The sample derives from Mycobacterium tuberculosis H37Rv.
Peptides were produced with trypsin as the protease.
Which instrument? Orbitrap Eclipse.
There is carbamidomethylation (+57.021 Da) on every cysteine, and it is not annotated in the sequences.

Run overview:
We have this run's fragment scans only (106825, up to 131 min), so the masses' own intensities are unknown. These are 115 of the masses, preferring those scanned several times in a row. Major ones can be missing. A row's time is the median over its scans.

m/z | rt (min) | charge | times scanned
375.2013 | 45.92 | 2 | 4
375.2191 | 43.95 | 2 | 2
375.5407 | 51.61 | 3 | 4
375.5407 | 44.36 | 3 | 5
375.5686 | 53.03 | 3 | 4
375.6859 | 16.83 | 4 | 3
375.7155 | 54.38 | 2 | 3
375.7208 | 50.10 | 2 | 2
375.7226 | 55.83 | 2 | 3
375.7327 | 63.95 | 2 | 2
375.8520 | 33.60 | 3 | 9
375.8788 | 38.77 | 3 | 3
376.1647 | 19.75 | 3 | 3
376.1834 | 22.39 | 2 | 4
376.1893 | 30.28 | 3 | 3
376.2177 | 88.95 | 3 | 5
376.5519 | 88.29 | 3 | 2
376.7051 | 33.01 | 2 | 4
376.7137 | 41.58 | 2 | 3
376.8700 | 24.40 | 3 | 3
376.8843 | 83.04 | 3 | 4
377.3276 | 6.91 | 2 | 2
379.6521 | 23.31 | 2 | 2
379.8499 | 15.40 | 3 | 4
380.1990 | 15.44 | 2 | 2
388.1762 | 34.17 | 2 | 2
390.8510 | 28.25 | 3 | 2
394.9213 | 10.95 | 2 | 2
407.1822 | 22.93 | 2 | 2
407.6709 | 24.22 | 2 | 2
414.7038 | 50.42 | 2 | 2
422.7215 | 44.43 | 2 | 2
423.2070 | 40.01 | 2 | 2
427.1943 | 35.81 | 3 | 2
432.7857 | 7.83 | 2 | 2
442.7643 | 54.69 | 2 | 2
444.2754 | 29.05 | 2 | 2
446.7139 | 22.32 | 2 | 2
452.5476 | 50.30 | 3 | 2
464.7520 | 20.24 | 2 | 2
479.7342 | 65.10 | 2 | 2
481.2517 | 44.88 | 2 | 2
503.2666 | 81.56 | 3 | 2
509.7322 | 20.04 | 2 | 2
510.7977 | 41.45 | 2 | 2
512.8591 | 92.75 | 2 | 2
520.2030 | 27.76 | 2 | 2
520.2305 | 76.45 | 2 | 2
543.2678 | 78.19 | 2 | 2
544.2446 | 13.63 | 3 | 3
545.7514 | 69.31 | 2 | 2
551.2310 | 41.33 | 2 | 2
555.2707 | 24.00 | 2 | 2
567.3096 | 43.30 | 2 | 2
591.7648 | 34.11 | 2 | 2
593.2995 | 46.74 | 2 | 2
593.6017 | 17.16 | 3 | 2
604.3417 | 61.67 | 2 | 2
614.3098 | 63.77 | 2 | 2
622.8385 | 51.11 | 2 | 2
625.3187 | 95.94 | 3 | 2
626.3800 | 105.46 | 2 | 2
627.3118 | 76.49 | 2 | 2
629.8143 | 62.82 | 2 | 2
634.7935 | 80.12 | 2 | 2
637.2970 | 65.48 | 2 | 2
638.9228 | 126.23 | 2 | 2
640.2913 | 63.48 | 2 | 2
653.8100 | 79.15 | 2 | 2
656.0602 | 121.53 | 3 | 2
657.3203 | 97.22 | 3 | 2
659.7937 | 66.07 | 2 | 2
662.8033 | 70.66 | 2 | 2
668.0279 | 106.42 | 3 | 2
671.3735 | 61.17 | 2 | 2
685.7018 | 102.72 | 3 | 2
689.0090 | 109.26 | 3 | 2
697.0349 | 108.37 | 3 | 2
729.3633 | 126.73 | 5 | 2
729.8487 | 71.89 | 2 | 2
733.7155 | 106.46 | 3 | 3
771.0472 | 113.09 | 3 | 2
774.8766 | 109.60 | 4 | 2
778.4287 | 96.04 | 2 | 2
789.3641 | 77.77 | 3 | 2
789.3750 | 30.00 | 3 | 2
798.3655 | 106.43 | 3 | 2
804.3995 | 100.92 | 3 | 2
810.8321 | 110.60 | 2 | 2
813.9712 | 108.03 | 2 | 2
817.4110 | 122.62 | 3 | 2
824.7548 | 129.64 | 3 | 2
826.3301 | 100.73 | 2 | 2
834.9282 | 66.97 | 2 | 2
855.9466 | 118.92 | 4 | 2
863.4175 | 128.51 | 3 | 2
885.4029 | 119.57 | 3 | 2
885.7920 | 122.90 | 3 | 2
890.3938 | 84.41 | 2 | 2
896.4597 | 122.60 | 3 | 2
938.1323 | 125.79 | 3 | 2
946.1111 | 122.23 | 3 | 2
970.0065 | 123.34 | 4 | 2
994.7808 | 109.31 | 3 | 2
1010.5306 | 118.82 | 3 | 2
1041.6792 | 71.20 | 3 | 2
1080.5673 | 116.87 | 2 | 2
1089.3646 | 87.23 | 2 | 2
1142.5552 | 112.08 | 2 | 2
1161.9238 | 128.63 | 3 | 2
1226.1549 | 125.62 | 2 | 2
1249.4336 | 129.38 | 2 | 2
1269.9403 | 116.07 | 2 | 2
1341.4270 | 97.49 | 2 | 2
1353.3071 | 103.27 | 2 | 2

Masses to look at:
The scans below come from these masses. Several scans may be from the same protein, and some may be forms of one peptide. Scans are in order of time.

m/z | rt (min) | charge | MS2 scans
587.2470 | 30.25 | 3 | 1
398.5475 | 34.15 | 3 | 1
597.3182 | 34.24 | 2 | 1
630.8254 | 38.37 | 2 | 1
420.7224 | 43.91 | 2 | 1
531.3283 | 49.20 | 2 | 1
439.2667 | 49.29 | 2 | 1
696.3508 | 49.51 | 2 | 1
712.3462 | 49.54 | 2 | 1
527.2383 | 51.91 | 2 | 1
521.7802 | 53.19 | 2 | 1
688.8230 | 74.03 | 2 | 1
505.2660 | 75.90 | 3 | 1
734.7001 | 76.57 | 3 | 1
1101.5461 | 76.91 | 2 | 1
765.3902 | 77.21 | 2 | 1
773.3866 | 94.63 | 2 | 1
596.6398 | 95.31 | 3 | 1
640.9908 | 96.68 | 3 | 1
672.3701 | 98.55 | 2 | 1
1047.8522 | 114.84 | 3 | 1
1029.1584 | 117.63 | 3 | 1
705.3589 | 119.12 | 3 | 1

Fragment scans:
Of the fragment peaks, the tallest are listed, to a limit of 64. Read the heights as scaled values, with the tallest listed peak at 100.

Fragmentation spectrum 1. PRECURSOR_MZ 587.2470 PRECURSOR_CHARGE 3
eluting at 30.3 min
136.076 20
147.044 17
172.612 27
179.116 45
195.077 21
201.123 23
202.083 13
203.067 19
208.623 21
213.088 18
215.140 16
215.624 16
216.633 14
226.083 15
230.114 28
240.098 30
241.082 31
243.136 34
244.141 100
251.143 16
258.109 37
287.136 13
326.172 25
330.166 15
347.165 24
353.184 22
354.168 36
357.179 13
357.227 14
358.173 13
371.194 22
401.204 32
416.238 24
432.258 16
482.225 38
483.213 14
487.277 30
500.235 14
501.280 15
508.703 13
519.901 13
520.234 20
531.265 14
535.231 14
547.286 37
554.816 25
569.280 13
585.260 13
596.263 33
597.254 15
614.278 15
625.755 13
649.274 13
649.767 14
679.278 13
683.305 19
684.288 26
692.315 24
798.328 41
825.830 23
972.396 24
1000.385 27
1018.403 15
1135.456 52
Peptide candidates: no reliable match

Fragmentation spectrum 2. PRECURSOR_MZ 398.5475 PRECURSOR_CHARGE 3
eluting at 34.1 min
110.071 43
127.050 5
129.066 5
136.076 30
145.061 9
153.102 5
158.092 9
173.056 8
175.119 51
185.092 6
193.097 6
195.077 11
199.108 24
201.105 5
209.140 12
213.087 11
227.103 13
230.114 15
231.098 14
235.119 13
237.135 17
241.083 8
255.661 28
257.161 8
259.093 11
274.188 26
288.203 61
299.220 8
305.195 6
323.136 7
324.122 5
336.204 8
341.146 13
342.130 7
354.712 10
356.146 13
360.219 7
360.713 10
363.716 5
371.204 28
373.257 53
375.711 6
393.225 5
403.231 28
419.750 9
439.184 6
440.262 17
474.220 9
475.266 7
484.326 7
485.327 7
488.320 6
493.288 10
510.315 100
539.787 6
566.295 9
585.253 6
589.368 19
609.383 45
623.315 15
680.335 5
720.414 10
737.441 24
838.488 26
Peptide candidates:
#1 PEETQVHVVR (secure)
Peak identities:
y1	175.12
y2	274.19
y3	373.26
y4	510.32
y4++	255.66
y5	609.38
y5++	305.20
y6	737.44
y7	838.49
y7++	419.75
b2	227.10
b3	356.15
b5	585.25
y1-NH3	158.09
y2-NH3	257.16
y4-NH3	493.29
y6-NH3	720.41
y6-NH3++	360.71
y8-H2O++	475.27
y9-H2O++	539.79
b4-H2O	439.18
a2	199.11
int VH-CO	209.14
int ET-H2O	213.09
int TQ	230.11
int ET	231.10
int VH	237.14
int EE-H2O	241.08
int EE	259.09
int VHV	336.20
imm H	110.07
Probably co-isolated: DGGYDIR (2+, m/z 398.19): b2 173.06, y2 288.20, y3 403.23, y4 566.30, y5 623.32, y6 680.34

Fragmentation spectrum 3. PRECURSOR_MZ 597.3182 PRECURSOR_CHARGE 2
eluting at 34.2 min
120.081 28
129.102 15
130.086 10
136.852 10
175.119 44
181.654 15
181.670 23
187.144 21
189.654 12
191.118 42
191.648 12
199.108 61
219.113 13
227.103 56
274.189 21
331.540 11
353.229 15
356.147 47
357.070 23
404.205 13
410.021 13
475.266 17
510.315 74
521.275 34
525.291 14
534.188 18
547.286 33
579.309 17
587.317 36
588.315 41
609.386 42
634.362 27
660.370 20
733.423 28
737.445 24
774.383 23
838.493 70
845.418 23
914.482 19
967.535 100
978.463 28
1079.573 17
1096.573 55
The same neutral mass as scan 2, at another charge and at about the same time. Recurring here: scan 2's b2, b3, y1, y2, y4, y5, y6 and y7.
Peptide candidates:
#1 PEETQVHVVR (secure)
Peak identities:
y1	175.12
y2	274.19
y4	510.32
y5	609.39
y6	737.45
y7	838.49
y8	967.54
y9	1096.57
b2	227.10
b3	356.15
y8-H2O++	475.27
a2	199.11
prec-H2O++	588.32

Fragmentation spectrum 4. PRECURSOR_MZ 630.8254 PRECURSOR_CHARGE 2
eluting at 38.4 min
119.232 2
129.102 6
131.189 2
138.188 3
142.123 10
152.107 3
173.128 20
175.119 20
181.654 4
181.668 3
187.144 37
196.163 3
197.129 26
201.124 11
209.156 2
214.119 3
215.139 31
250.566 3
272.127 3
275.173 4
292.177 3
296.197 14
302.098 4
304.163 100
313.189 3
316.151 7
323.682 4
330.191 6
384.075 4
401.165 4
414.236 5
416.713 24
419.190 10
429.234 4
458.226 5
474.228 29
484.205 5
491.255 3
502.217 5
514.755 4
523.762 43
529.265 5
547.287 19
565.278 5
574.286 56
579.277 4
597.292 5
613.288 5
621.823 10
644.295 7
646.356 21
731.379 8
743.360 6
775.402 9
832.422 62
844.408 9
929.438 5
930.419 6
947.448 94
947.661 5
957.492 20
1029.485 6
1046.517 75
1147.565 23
Peptide candidates:
#1 ITVDGEVKDER (secure)
Peak identities:
y1	175.12
y2	304.16
y3	419.19
y4	547.29
y5	646.36
y5++	323.68
y6	775.40
y7	832.42
y7++	416.71
y8	947.45
y8++	474.23
y9	1046.52
y9++	523.76
y10	1147.57
y10++	574.29
b2	215.14
b4	429.23
b9	957.49
y8-H2O	929.44
y8-NH3	930.42
y9-NH3	1029.49
y9-H2O++	514.76
y10-H2O++	565.28
b2-H2O	197.13
b3-H2O	296.20
b6-H2O	597.29
a2	187.14
prec-H2O++	621.82
int TV-CO	173.13
int TV	201.12
int VDG	272.13
int DGE	302.10
int TVD	316.15
int GEVK	414.24

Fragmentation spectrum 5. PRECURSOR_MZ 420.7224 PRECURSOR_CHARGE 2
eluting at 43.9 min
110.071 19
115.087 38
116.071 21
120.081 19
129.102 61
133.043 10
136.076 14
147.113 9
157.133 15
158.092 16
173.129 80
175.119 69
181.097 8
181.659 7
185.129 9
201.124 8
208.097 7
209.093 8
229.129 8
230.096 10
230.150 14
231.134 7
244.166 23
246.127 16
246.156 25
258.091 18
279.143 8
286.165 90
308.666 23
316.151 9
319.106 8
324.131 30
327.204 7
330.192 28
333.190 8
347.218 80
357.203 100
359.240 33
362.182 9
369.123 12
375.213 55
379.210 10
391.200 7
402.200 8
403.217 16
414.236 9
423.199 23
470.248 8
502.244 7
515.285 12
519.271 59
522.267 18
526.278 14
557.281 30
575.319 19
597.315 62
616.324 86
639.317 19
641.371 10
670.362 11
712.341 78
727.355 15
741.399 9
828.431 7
Peptide candidates:
#1 KDAFFGR (secure)
Peak identities:
y1	175.12
y3	379.21
y4	526.28
y5	597.32
y6	712.34
y1-NH3	158.09
y3-NH3	362.18
imm F	120.08

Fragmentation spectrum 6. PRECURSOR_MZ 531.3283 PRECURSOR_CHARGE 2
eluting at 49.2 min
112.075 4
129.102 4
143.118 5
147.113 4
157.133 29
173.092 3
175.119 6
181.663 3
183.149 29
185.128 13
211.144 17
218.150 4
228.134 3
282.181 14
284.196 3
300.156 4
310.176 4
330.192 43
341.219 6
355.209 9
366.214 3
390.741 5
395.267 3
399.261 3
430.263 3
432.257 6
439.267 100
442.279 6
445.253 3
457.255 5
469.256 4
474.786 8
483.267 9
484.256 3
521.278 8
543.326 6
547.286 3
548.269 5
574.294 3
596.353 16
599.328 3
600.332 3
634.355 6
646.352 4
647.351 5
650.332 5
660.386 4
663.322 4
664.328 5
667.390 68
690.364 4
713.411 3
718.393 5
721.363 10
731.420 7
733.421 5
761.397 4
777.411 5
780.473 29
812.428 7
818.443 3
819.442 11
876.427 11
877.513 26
Peptide candidates:
#1 LAPLAIQHAK (secure)
Peak identities:
y1	147.11
y2	218.15
y3	355.21
y4	483.27
y5	596.35
y6	667.39
y7	780.47
y7++	390.74
y8++	439.27
y9++	474.79
b2	185.13
b3	282.18
b4	395.27
y1-H2O	129.10
a2	157.13
int PL-CO	183.15
int PL	211.14
int PLAIQH	660.39
Probably co-isolated: AIDAM[Oxidation]TPIGR (2+, m/z 530.78): y1 175.12, b3 300.16, y4 442.28, y5 543.33, y6 690.36, y7 761.40, y8 876.43

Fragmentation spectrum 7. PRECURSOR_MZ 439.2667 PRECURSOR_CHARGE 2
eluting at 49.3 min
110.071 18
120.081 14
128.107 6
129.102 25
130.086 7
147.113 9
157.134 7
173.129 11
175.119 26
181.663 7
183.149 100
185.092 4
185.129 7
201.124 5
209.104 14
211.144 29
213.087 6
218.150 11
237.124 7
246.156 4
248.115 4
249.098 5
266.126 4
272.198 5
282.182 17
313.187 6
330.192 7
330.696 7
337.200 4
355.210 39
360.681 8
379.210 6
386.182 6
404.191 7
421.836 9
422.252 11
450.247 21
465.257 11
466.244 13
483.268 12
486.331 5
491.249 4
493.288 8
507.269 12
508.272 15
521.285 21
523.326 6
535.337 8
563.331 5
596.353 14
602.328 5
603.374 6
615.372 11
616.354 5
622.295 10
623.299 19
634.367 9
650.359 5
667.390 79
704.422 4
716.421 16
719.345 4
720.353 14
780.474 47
Against scan 6, this peptide measures about 184.12 Da lighter. Recurring here: that scan's y1, y2, y3, y4, y5, y6 and y7. Shifted by that mass: that scan's b4 to 211.14 (b2 here).
Peptide candidates:
#1 PLAIQHAK (secure)
Peak identities:
y1	147.11
y2	218.15
y3	355.21
y4	483.27
y5	596.35
y6	667.39
y7	780.47
b2	211.14
b3	282.18
b5	523.33
b6++	330.70
y1-H2O	129.10
y1-NH3	130.09
y2-NH3	201.12
y3-H2O	337.20
y4-H2O	465.26
y4-NH3	466.24
y6-NH3	650.36
a2	183.15
int LA-CO	157.13
int LA	185.13
int HA	209.10
int QH	266.13
int AIQ	313.19
int IQH	379.21
int AIQH	450.25
imm H	110.07

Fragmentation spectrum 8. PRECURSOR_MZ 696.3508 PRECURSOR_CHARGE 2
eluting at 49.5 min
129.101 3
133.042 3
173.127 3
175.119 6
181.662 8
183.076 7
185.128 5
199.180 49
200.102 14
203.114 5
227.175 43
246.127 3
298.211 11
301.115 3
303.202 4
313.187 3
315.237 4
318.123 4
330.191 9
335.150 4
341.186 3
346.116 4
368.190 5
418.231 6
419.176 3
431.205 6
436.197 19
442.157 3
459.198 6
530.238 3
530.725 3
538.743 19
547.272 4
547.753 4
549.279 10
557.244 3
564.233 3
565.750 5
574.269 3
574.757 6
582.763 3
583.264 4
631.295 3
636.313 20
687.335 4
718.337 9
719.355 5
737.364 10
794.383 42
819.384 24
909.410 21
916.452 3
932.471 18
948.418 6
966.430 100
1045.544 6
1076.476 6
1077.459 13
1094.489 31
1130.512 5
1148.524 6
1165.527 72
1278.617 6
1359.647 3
Peptide candidates:
#1 ILAQGDGTSITCR (secure)
Peak identities:
y1	175.12
y2	335.15
y3	436.20
y4	549.28
y5	636.31
y6	737.36
y7	794.38
y8	909.41
y9	966.43
y10	1094.49
y10++	547.75
y11	1165.53
y11++	583.26
y12	1278.62
b2	227.18
b3	298.21
y2-NH3	318.12
y3-NH3	419.18
y6-H2O	719.36
y9-H2O	948.42
y10-H2O	1076.48
y10-NH3	1077.46
y10-H2O++	538.74
y11-H2O++	574.27
y11-NH3++	574.76
y12-NH3++	631.30
a2	199.18
int LA	185.13
int AQ	200.10
int QGD	301.12
int LAQ	313.19
imm C(cam)	133.04

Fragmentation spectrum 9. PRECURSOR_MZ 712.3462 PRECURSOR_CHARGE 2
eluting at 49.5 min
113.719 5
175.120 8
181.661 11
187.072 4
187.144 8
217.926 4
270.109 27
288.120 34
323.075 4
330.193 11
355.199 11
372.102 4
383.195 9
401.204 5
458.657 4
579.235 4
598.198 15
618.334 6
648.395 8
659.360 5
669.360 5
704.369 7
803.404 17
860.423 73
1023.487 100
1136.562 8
Peptide candidates:
#1 ADTIYGGSNEIQR (secure)
Peak identities:
y1	175.12
y7	803.40
y8	860.42
y9	1023.49
b2	187.07
b3	288.12
b4	401.20
b3-H2O	270.11
b4-H2O	383.20

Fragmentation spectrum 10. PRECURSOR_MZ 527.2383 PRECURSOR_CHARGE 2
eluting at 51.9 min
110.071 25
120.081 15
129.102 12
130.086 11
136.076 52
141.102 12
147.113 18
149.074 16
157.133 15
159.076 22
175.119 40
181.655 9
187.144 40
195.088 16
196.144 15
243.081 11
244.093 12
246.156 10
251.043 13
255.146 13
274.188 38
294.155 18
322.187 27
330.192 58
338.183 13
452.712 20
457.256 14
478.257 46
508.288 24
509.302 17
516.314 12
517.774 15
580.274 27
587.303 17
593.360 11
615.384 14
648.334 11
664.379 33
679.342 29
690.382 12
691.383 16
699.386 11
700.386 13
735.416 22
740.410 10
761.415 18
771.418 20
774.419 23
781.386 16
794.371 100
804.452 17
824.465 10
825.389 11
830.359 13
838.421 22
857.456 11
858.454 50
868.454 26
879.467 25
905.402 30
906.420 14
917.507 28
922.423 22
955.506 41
Peptide candidates:
#1 MQDVEEFR (secure)
Peak identities:
y1	175.12
y2	322.19
y4	580.27
y5	679.34
y6	794.37
y7	922.42
y7-NH3	905.40
y7-H2O++	452.71
b2-NH3	243.08
imm F	120.08

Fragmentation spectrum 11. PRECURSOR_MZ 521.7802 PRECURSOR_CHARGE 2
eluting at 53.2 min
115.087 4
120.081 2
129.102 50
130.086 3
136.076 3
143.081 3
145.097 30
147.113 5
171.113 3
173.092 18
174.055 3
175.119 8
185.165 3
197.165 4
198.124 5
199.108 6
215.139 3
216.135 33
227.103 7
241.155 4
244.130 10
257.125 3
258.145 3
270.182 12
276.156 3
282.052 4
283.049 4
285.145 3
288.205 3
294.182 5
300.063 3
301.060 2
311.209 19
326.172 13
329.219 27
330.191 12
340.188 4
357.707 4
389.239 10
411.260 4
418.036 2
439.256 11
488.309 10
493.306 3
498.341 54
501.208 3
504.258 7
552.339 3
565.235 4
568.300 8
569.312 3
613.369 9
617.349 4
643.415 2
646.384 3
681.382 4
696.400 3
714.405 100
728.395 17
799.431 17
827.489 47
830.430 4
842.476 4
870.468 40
Peptide candidates:
#1 TAAADDPLIR (secure)
Peak identities:
y1	175.12
y2	288.21
y4	498.34
y5	613.37
y6	728.40
y7	799.43
y8	870.47
b2	173.09
b3	244.13
a2	145.10
a3	216.14
int DPL	326.17
int DPLI	439.26
Probably co-isolated: SKLPEVLEK (2+, m/z 521.81): y1 147.11, y2 276.16, b3 329.22, y3 389.24, y4 488.31, y5 617.35, y6 714.41, y7 827.49

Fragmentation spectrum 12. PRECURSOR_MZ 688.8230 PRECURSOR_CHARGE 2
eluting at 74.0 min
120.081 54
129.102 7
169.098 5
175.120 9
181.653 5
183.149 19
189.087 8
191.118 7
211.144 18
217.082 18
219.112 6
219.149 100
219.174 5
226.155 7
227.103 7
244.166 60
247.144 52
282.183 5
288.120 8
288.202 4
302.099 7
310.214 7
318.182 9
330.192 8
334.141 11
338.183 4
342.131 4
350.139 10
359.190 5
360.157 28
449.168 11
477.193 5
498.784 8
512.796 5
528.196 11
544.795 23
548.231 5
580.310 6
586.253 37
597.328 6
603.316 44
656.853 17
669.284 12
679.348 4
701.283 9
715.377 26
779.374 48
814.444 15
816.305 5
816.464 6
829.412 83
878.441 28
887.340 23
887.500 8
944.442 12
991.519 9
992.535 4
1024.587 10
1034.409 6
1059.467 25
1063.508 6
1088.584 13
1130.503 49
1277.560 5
Peptide candidates:
#1 VFADDPEPFDPK (secure)
Peak identities:
y2	244.17
y3	359.19
y5	603.32
y7	829.41
y8	944.44
y9	1059.47
y10	1130.50
y11	1277.56
b2	247.14
b3	318.18
b5	548.23
y1-H2O	129.10
y2-H2O	226.16
a2	219.15
int FA-CO	191.12
int FA	219.11
int PE	227.10
int ADD	302.10
int FAD	334.14
int DPE	342.13
int PFD	360.16
int FADD	449.17
int PEPFD	586.25
imm F	120.08
Probably co-isolated: SEAPLVGTGM[Oxidation]ELR (2+, m/z 688.35): y1 175.12, b2 217.08, b3 288.12, y2 288.20, b6 597.33, y7 779.37, y8 878.44, y10 1088.58

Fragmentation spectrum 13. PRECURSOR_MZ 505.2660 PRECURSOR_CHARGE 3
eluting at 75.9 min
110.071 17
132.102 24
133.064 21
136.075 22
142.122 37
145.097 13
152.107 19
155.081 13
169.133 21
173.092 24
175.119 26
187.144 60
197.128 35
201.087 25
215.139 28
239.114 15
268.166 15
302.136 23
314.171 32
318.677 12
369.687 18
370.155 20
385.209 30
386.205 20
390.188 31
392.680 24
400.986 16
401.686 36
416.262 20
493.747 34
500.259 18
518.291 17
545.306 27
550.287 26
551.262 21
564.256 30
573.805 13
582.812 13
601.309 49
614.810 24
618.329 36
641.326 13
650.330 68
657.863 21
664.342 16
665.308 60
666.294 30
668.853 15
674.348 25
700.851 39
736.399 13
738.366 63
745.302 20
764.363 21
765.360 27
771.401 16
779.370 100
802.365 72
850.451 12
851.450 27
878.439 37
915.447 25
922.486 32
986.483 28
Peptide candidates:
#1 LTAEIALHTGM[Oxidation]ANR (secure)
Peak identities:
y1	175.12
y5	564.26
y6	665.31
y7	802.37
y7++	401.69
y8	915.45
y9	986.48
y9++	493.75
y10++	550.29
y11++	614.81
y12++	650.33
y13++	700.85
b2	215.14
y5-CH4SO	500.26
y6-CH4SO	601.31
y7-CH4SO	738.37
y7-CH4SO++	369.69
y7-H2O++	392.68
y8-CH4SO	851.45
y9-CH4SO	922.49
y10-CH4SO++	518.29
y11-CH4SO++	582.81
y12-CH4SO++	618.33
y12-H2O++	641.33
y13-CH4SO++	668.85
b2-H2O	197.13
b3-H2O	268.17
a2	187.14
int TAE	302.14
int AEI	314.17
int AEIA	385.21
imm H	110.07
Probably co-isolated: THMPDYPEEGALR (3+, m/z 505.90): b2 239.11, b3 370.16, y4 416.26, y5 545.31, y6 674.35, b6 745.30, y7 771.40

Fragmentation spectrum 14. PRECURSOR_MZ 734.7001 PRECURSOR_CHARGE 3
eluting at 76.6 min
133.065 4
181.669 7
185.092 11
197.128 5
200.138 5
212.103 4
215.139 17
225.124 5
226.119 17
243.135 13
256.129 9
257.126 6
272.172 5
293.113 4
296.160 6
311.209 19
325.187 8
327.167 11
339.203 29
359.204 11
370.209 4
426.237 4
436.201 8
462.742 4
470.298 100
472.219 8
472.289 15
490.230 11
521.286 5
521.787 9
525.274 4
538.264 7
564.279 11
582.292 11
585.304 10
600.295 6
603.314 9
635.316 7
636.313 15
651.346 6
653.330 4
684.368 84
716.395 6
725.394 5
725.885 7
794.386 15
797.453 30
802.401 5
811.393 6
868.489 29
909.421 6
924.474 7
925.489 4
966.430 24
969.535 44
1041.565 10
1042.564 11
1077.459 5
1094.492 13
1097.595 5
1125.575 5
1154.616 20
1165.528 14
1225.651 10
Compared with scan 8, this peptide measures about 810.39 Da heavier. Recurring here: scan 8's y3, y5, y7, y8, y9, y10 and y11.
Peptide candidates:
#1 TTAPSAAPNILAQGDGTSITCR (probable)
Peak identities:
y3	436.20
y5	636.31
y7	794.39
y8	909.42
y9	966.43
y10	1094.49
y11	1165.53
b7	600.30
b9	811.39
b10	924.47
y10-NH3	1077.46
b2-H2O	185.09
b3-H2O	256.13
b7-H2O	582.29
Probably co-isolated: ELAGQTALPDISPR (2+, m/z 734.39): b2 243.14, y2 272.17, y3 359.20, y4 472.29, y6 684.37, y7 797.45, y8 868.49, y9 969.54, y10 1097.60, y11 1154.62, y12 1225.65

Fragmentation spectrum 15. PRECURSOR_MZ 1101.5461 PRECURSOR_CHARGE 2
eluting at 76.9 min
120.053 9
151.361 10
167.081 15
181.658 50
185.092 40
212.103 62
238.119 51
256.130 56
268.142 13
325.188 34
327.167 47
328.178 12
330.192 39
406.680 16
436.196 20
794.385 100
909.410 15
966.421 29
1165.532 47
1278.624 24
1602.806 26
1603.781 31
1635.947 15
Same neutral mass as scan 14, at another charge and at about the same time. Recurring here: scan 14's y3, y7, y8, y9 and y11.
Peptide candidates:
#1 TTAPSAAPNILAQGDGTSITCR (probable)
Peak identities:
y3	436.20
y7	794.39
y8	909.41
y9	966.42
y11	1165.53
y12	1278.62
y15	1602.81
b2-H2O	185.09
b3-H2O	256.13
int PN	212.10
int PNI	325.19
int APSA	327.17

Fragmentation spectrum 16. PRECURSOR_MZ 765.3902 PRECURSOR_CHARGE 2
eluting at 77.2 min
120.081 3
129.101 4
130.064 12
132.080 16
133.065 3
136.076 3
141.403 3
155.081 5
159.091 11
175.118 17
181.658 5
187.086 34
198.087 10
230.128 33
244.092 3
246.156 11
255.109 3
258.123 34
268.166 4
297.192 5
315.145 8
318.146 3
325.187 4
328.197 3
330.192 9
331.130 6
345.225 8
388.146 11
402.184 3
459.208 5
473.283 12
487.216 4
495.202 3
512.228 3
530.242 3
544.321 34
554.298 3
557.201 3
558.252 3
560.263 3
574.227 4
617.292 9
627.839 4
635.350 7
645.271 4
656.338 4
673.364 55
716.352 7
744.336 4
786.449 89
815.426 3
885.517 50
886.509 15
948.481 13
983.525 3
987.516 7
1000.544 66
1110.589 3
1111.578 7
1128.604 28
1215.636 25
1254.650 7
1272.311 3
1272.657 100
Peptide candidates:
#1 AWGSQDVIEAQVAR (secure)
Peak identities:
y1	175.12
y2	246.16
y3	345.23
y4	473.28
y5	544.32
y6	673.36
y7	786.45
y8	885.52
y9	1000.54
y10	1128.60
y11	1215.64
y12	1272.66
b2	258.12
b3	315.15
b5	530.24
b7	744.34
y3-NH3	328.20
y6-NH3	656.34
y9-NH3	983.53
y10-H2O	1110.59
y10-NH3	1111.58
y12-H2O	1254.65
b5-H2O	512.23
a2	230.13
int QD	244.09
int GSQD	388.15
imm W	159.09

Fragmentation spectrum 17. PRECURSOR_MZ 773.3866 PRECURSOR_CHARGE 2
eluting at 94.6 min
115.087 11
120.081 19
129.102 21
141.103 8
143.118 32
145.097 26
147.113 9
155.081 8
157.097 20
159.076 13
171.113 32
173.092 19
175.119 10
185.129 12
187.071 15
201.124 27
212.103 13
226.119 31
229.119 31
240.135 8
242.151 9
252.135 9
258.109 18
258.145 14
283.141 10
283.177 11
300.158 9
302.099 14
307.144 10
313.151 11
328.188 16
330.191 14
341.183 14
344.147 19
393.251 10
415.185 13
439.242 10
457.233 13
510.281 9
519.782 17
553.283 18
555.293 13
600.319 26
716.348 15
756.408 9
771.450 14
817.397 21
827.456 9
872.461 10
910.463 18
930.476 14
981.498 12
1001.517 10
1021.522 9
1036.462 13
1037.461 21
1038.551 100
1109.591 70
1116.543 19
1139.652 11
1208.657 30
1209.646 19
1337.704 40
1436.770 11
Peptide candidates:
#1 TATGVDALTYCFVK (secure)
Peak identities:
y1	147.11
y3	393.25
y4	553.28
y5	716.35
y6	817.40
y7	930.48
y8	1001.52
y9	1116.54
b2	173.09
y1-H2O	129.10
y7-NH3++	457.23
b2-H2O	155.08
b4-H2O	313.15
a2	145.10
imm F	120.08
Probably co-isolated: VAADADLDLVEVAPNARPPVCK (3+, m/z 774.07): b2 171.11, b3 242.15, y2 307.14, y5 600.32, y7 827.46, y9 1038.55, y10 1109.59, y11 1208.66, y12 1337.70, y13 1436.77

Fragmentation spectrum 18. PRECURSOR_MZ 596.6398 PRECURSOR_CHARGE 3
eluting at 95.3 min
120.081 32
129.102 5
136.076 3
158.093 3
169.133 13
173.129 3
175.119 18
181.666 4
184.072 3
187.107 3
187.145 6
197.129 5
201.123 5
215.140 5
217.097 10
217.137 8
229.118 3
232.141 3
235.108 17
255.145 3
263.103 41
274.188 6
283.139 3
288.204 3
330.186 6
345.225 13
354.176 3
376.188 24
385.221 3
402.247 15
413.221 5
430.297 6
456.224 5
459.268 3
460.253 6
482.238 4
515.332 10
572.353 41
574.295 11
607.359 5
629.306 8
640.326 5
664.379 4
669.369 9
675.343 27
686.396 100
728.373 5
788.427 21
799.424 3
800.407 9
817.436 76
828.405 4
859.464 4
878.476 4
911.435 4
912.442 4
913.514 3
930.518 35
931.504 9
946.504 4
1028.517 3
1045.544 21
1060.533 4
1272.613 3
Peptide candidates:
#1 GPGAAQFVNSALTNDLGR (secure)
Peak identities:
y1	175.12
y2	232.14
y3	345.23
y4	460.25
y5	574.30
y6	675.34
y7	788.43
y8	859.46
y9	946.50
y10	1060.53
b4	283.14
b5	354.18
b6	482.24
b7	629.31
b8	728.37
y1-NH3	158.09
b10-H2O	911.44
a4	255.15
imm F	120.08
b10-H2O isotope	912.44
Probably co-isolated: FDLMNGIQVR (2+, m/z 596.81): b2 263.10, y2 274.19, b3 376.19, y3 402.25, y4 515.33, y5 572.35, y6 686.40, y7 817.44, y8 930.52, y9 1045.54

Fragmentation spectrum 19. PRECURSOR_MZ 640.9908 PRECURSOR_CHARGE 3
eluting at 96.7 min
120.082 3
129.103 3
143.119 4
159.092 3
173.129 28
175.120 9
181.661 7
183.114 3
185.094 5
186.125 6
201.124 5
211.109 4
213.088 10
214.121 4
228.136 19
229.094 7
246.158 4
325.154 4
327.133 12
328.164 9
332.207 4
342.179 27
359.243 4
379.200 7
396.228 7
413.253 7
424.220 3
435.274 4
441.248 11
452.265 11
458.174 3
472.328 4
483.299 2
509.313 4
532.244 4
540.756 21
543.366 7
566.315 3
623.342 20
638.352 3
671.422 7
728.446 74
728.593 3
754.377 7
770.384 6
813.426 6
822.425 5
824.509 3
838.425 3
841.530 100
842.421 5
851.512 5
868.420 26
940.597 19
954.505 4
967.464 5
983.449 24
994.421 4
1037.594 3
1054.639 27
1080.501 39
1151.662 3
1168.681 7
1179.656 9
Peptide candidates:
#1 RVLNDDGAIEEAWPAHK (probable)
Peak identities:
y4	452.27
y5	638.35
y7	838.43
y8	967.46
b4	483.30
b7	770.38
b9	954.51
y1-H2O	129.10
b2-NH3++	120.08
imm W	159.09
Probably co-isolated: INNVLGQALLAR (2+, m/z 641.39): y1 175.12, b2 228.14, y2 246.16, b3 342.18, y3 359.24, b4 441.25, y4 472.33, y5 543.37, y6 671.42, y7 728.45, y8 841.53, y9 940.60, y10 1054.64, y11 1168.68

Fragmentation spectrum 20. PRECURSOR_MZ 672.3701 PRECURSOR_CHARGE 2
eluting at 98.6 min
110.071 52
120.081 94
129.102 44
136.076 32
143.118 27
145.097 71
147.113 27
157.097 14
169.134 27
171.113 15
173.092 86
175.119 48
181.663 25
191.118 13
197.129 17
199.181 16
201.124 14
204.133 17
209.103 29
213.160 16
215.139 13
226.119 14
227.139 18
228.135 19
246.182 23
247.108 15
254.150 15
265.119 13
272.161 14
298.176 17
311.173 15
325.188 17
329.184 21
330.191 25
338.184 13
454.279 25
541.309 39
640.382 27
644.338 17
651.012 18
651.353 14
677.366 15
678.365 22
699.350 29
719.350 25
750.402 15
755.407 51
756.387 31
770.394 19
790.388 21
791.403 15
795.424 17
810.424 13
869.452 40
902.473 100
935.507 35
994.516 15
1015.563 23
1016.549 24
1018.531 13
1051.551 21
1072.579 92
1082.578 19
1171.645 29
Peptide candidates:
#1 TAVGLFDVSHLGK (secure)
Peak identities:
y1	147.11
y2	204.13
y4	454.28
y5	541.31
y6	640.38
y7	755.41
y8	902.47
y9	1015.56
y10	1072.58
y11	1171.65
b2	173.09
b3	272.16
b4	329.18
y1-H2O	129.10
b3-H2O	254.15
b4-H2O	311.17
a2	145.10
int AV-CO	143.12
int VG	157.10
int AV	171.11
int AVG	228.14
int SHL	338.18
imm H	110.07
imm F	120.08

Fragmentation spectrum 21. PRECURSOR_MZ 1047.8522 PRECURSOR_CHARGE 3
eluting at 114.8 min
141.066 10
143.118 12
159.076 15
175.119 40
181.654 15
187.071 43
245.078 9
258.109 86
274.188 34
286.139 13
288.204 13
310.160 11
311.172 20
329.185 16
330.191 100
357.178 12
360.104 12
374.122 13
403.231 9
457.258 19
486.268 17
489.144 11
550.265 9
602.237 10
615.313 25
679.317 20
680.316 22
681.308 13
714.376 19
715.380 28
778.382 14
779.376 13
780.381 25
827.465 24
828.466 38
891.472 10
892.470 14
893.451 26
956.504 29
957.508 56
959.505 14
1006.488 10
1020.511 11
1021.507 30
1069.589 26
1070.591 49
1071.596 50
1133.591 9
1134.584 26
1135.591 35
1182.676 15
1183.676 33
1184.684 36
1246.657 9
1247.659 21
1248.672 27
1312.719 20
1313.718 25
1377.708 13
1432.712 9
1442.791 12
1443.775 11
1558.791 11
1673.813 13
Peptide candidates:
#1 AMDASPM[Oxidation]PVVGAINGPAIGAGLQLAMQCDLR selected as M+1 (outside chance)
#2 AM[Oxidation]DASPMPVVGAINGPAIGAGLQLAMQCDLR selected as M+1 (outside chance)
#3 SVAAADRNSGTAITNDIGHLRTASGQTDVSR (outside chance)
Peak identities for the leading candidate:
y1	175.12
y2	288.20
y3	403.23
y8	1006.49
y13	1432.71
y10-H2O++	615.31

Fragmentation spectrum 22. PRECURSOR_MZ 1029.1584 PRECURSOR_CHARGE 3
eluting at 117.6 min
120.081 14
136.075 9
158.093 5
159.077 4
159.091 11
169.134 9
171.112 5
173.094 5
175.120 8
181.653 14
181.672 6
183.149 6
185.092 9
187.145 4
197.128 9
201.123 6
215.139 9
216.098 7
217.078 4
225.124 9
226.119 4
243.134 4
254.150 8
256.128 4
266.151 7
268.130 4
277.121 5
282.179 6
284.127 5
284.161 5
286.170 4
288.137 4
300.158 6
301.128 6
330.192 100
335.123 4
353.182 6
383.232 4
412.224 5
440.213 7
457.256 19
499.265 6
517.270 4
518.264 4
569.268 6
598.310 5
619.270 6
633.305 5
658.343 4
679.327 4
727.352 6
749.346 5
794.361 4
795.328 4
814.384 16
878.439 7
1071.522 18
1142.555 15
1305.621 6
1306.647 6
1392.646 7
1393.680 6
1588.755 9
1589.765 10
Peptide candidates:
#1 ELGASFAEFGGWLMPVSYAGTVSEHNATR selected as M+1 (probable)
Peak identities:
y1	175.12
y5	598.31
y6	727.35
y7	814.38
y10	1071.52
y11	1142.56
y12	1305.62
y13	1392.65
y15	1588.76
b2	243.13
b3	300.16
y1-NH3	158.09
b2-H2O	225.12
b4-H2O	353.18
b5-H2O	440.21
a2	215.14
int GAS	216.10
int PVS-H2O	266.15
int PVS	284.16
int GGW	301.13
int PVSYA	518.26
imm F	120.08
imm Y	136.08
imm W	159.09
y15 isotope	1589.77

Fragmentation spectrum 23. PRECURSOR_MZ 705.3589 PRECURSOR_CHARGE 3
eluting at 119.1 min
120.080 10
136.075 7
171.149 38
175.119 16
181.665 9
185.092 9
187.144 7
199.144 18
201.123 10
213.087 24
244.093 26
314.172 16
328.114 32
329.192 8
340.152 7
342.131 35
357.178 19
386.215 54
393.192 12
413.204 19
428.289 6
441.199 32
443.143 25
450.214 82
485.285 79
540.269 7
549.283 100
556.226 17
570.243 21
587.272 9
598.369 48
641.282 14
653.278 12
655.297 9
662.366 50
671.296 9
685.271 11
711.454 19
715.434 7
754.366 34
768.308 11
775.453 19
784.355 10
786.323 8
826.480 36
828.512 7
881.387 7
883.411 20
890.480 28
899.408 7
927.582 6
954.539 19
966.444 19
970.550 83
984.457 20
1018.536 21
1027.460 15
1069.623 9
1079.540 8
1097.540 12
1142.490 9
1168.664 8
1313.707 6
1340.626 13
Peptide candidates:
#1 IGGYDLDFGIAADQEFILR selected as M+1 (uncertain)
#2 AGGAGQQYGAHLGARCRQVR selected as M+1 (outside chance)
Another sequence also explains some of the peaks.
Peak identities for the leading candidate:
y1	175.12
b8	881.39
imm F	120.08
imm Y	136.08

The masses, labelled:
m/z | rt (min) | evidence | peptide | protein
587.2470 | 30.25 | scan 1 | unknown | -
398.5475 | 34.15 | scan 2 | PEETQVHVVR | Rv0525 (or a close relative)
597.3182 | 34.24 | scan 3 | PEETQVHVVR | Rv0525 (or a close relative)
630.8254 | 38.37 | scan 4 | ITVDGEVKDER | mmpS5
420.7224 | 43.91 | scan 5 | KDAFFGR | gcvT
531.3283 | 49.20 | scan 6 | LAPLAIQHAK | echA6
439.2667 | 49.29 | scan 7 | PLAIQHAK | echA6
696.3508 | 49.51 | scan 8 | ILAQGDGTSITCR | mmpS5
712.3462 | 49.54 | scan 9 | ADTIYGGSNEIQR | ipdE1
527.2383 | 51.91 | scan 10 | MQDVEEFR | ipdE1
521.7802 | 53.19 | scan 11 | TAAADDPLIR | ipdE1
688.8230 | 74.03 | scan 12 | VFADDPEPFDPK | mmpS5
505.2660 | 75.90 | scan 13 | LTAEIALHTGM[Oxidation]ANR | echA6
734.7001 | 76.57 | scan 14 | TTAPSAAPNILAQGDGTSITCR | mmpS5
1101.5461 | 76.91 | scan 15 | TTAPSAAPNILAQGDGTSITCR | mmpS5
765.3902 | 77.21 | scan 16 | AWGSQDVIEAQVAR | echA6
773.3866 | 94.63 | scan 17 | TATGVDALTYCFVK | mmpS5
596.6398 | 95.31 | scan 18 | GPGAAQFVNSALTNDLGR | gcvT
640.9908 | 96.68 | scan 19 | RVLNDDGAIEEAWPAHK | echA6
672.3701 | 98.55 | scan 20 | TAVGLFDVSHLGK | gcvT
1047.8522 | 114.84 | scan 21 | AMDASPM[Oxidation]PVVGAINGPAIGAGLQLAMQCDLR selected as M+1 (only a guess) | echA6, if the peptide is right
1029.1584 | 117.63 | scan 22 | ELGASFAEFGGWLMPVSYAGTVSEHNATR selected as M+1 | gcvT
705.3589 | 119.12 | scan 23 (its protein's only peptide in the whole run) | IGGYDLDFGIAADQEFILR selected as M+1 (only a guess) | Rv1514c, if the peptide is right (rests on one peptide)

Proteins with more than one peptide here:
- Scans 4, 8, 12, 14, 15 and 17: 5 peptides of Siderophore export accessory protein MmpS5 (mmpS5, P9WJS7). These scans cover residues 43-54 and 94-140 of its 142 residues.
- Scans 5, 18, 20 and 22: 4 peptides of Aminomethyltransferase (gcvT, P9WN51). These scans cover residues 18-59, 64-81 and 265-271 of its 367 residues.
- Scans 6, 7, 13, 16 and 19: 5 peptides of Probable enoyl-CoA hydratase EchA6 (echA6, P9WNP1). These scans cover residues 157-170, 187-213 and 219-232 of its 243 residues. Scan 21 may belong here too.
- Scans 9, 10 and 11: 3 peptides of Acyl-CoA dehydrogenase IpdE1 (ipdE1, I6Y3V5). These scans cover residues 1-8, 270-279 and 357-369 of its 385 residues.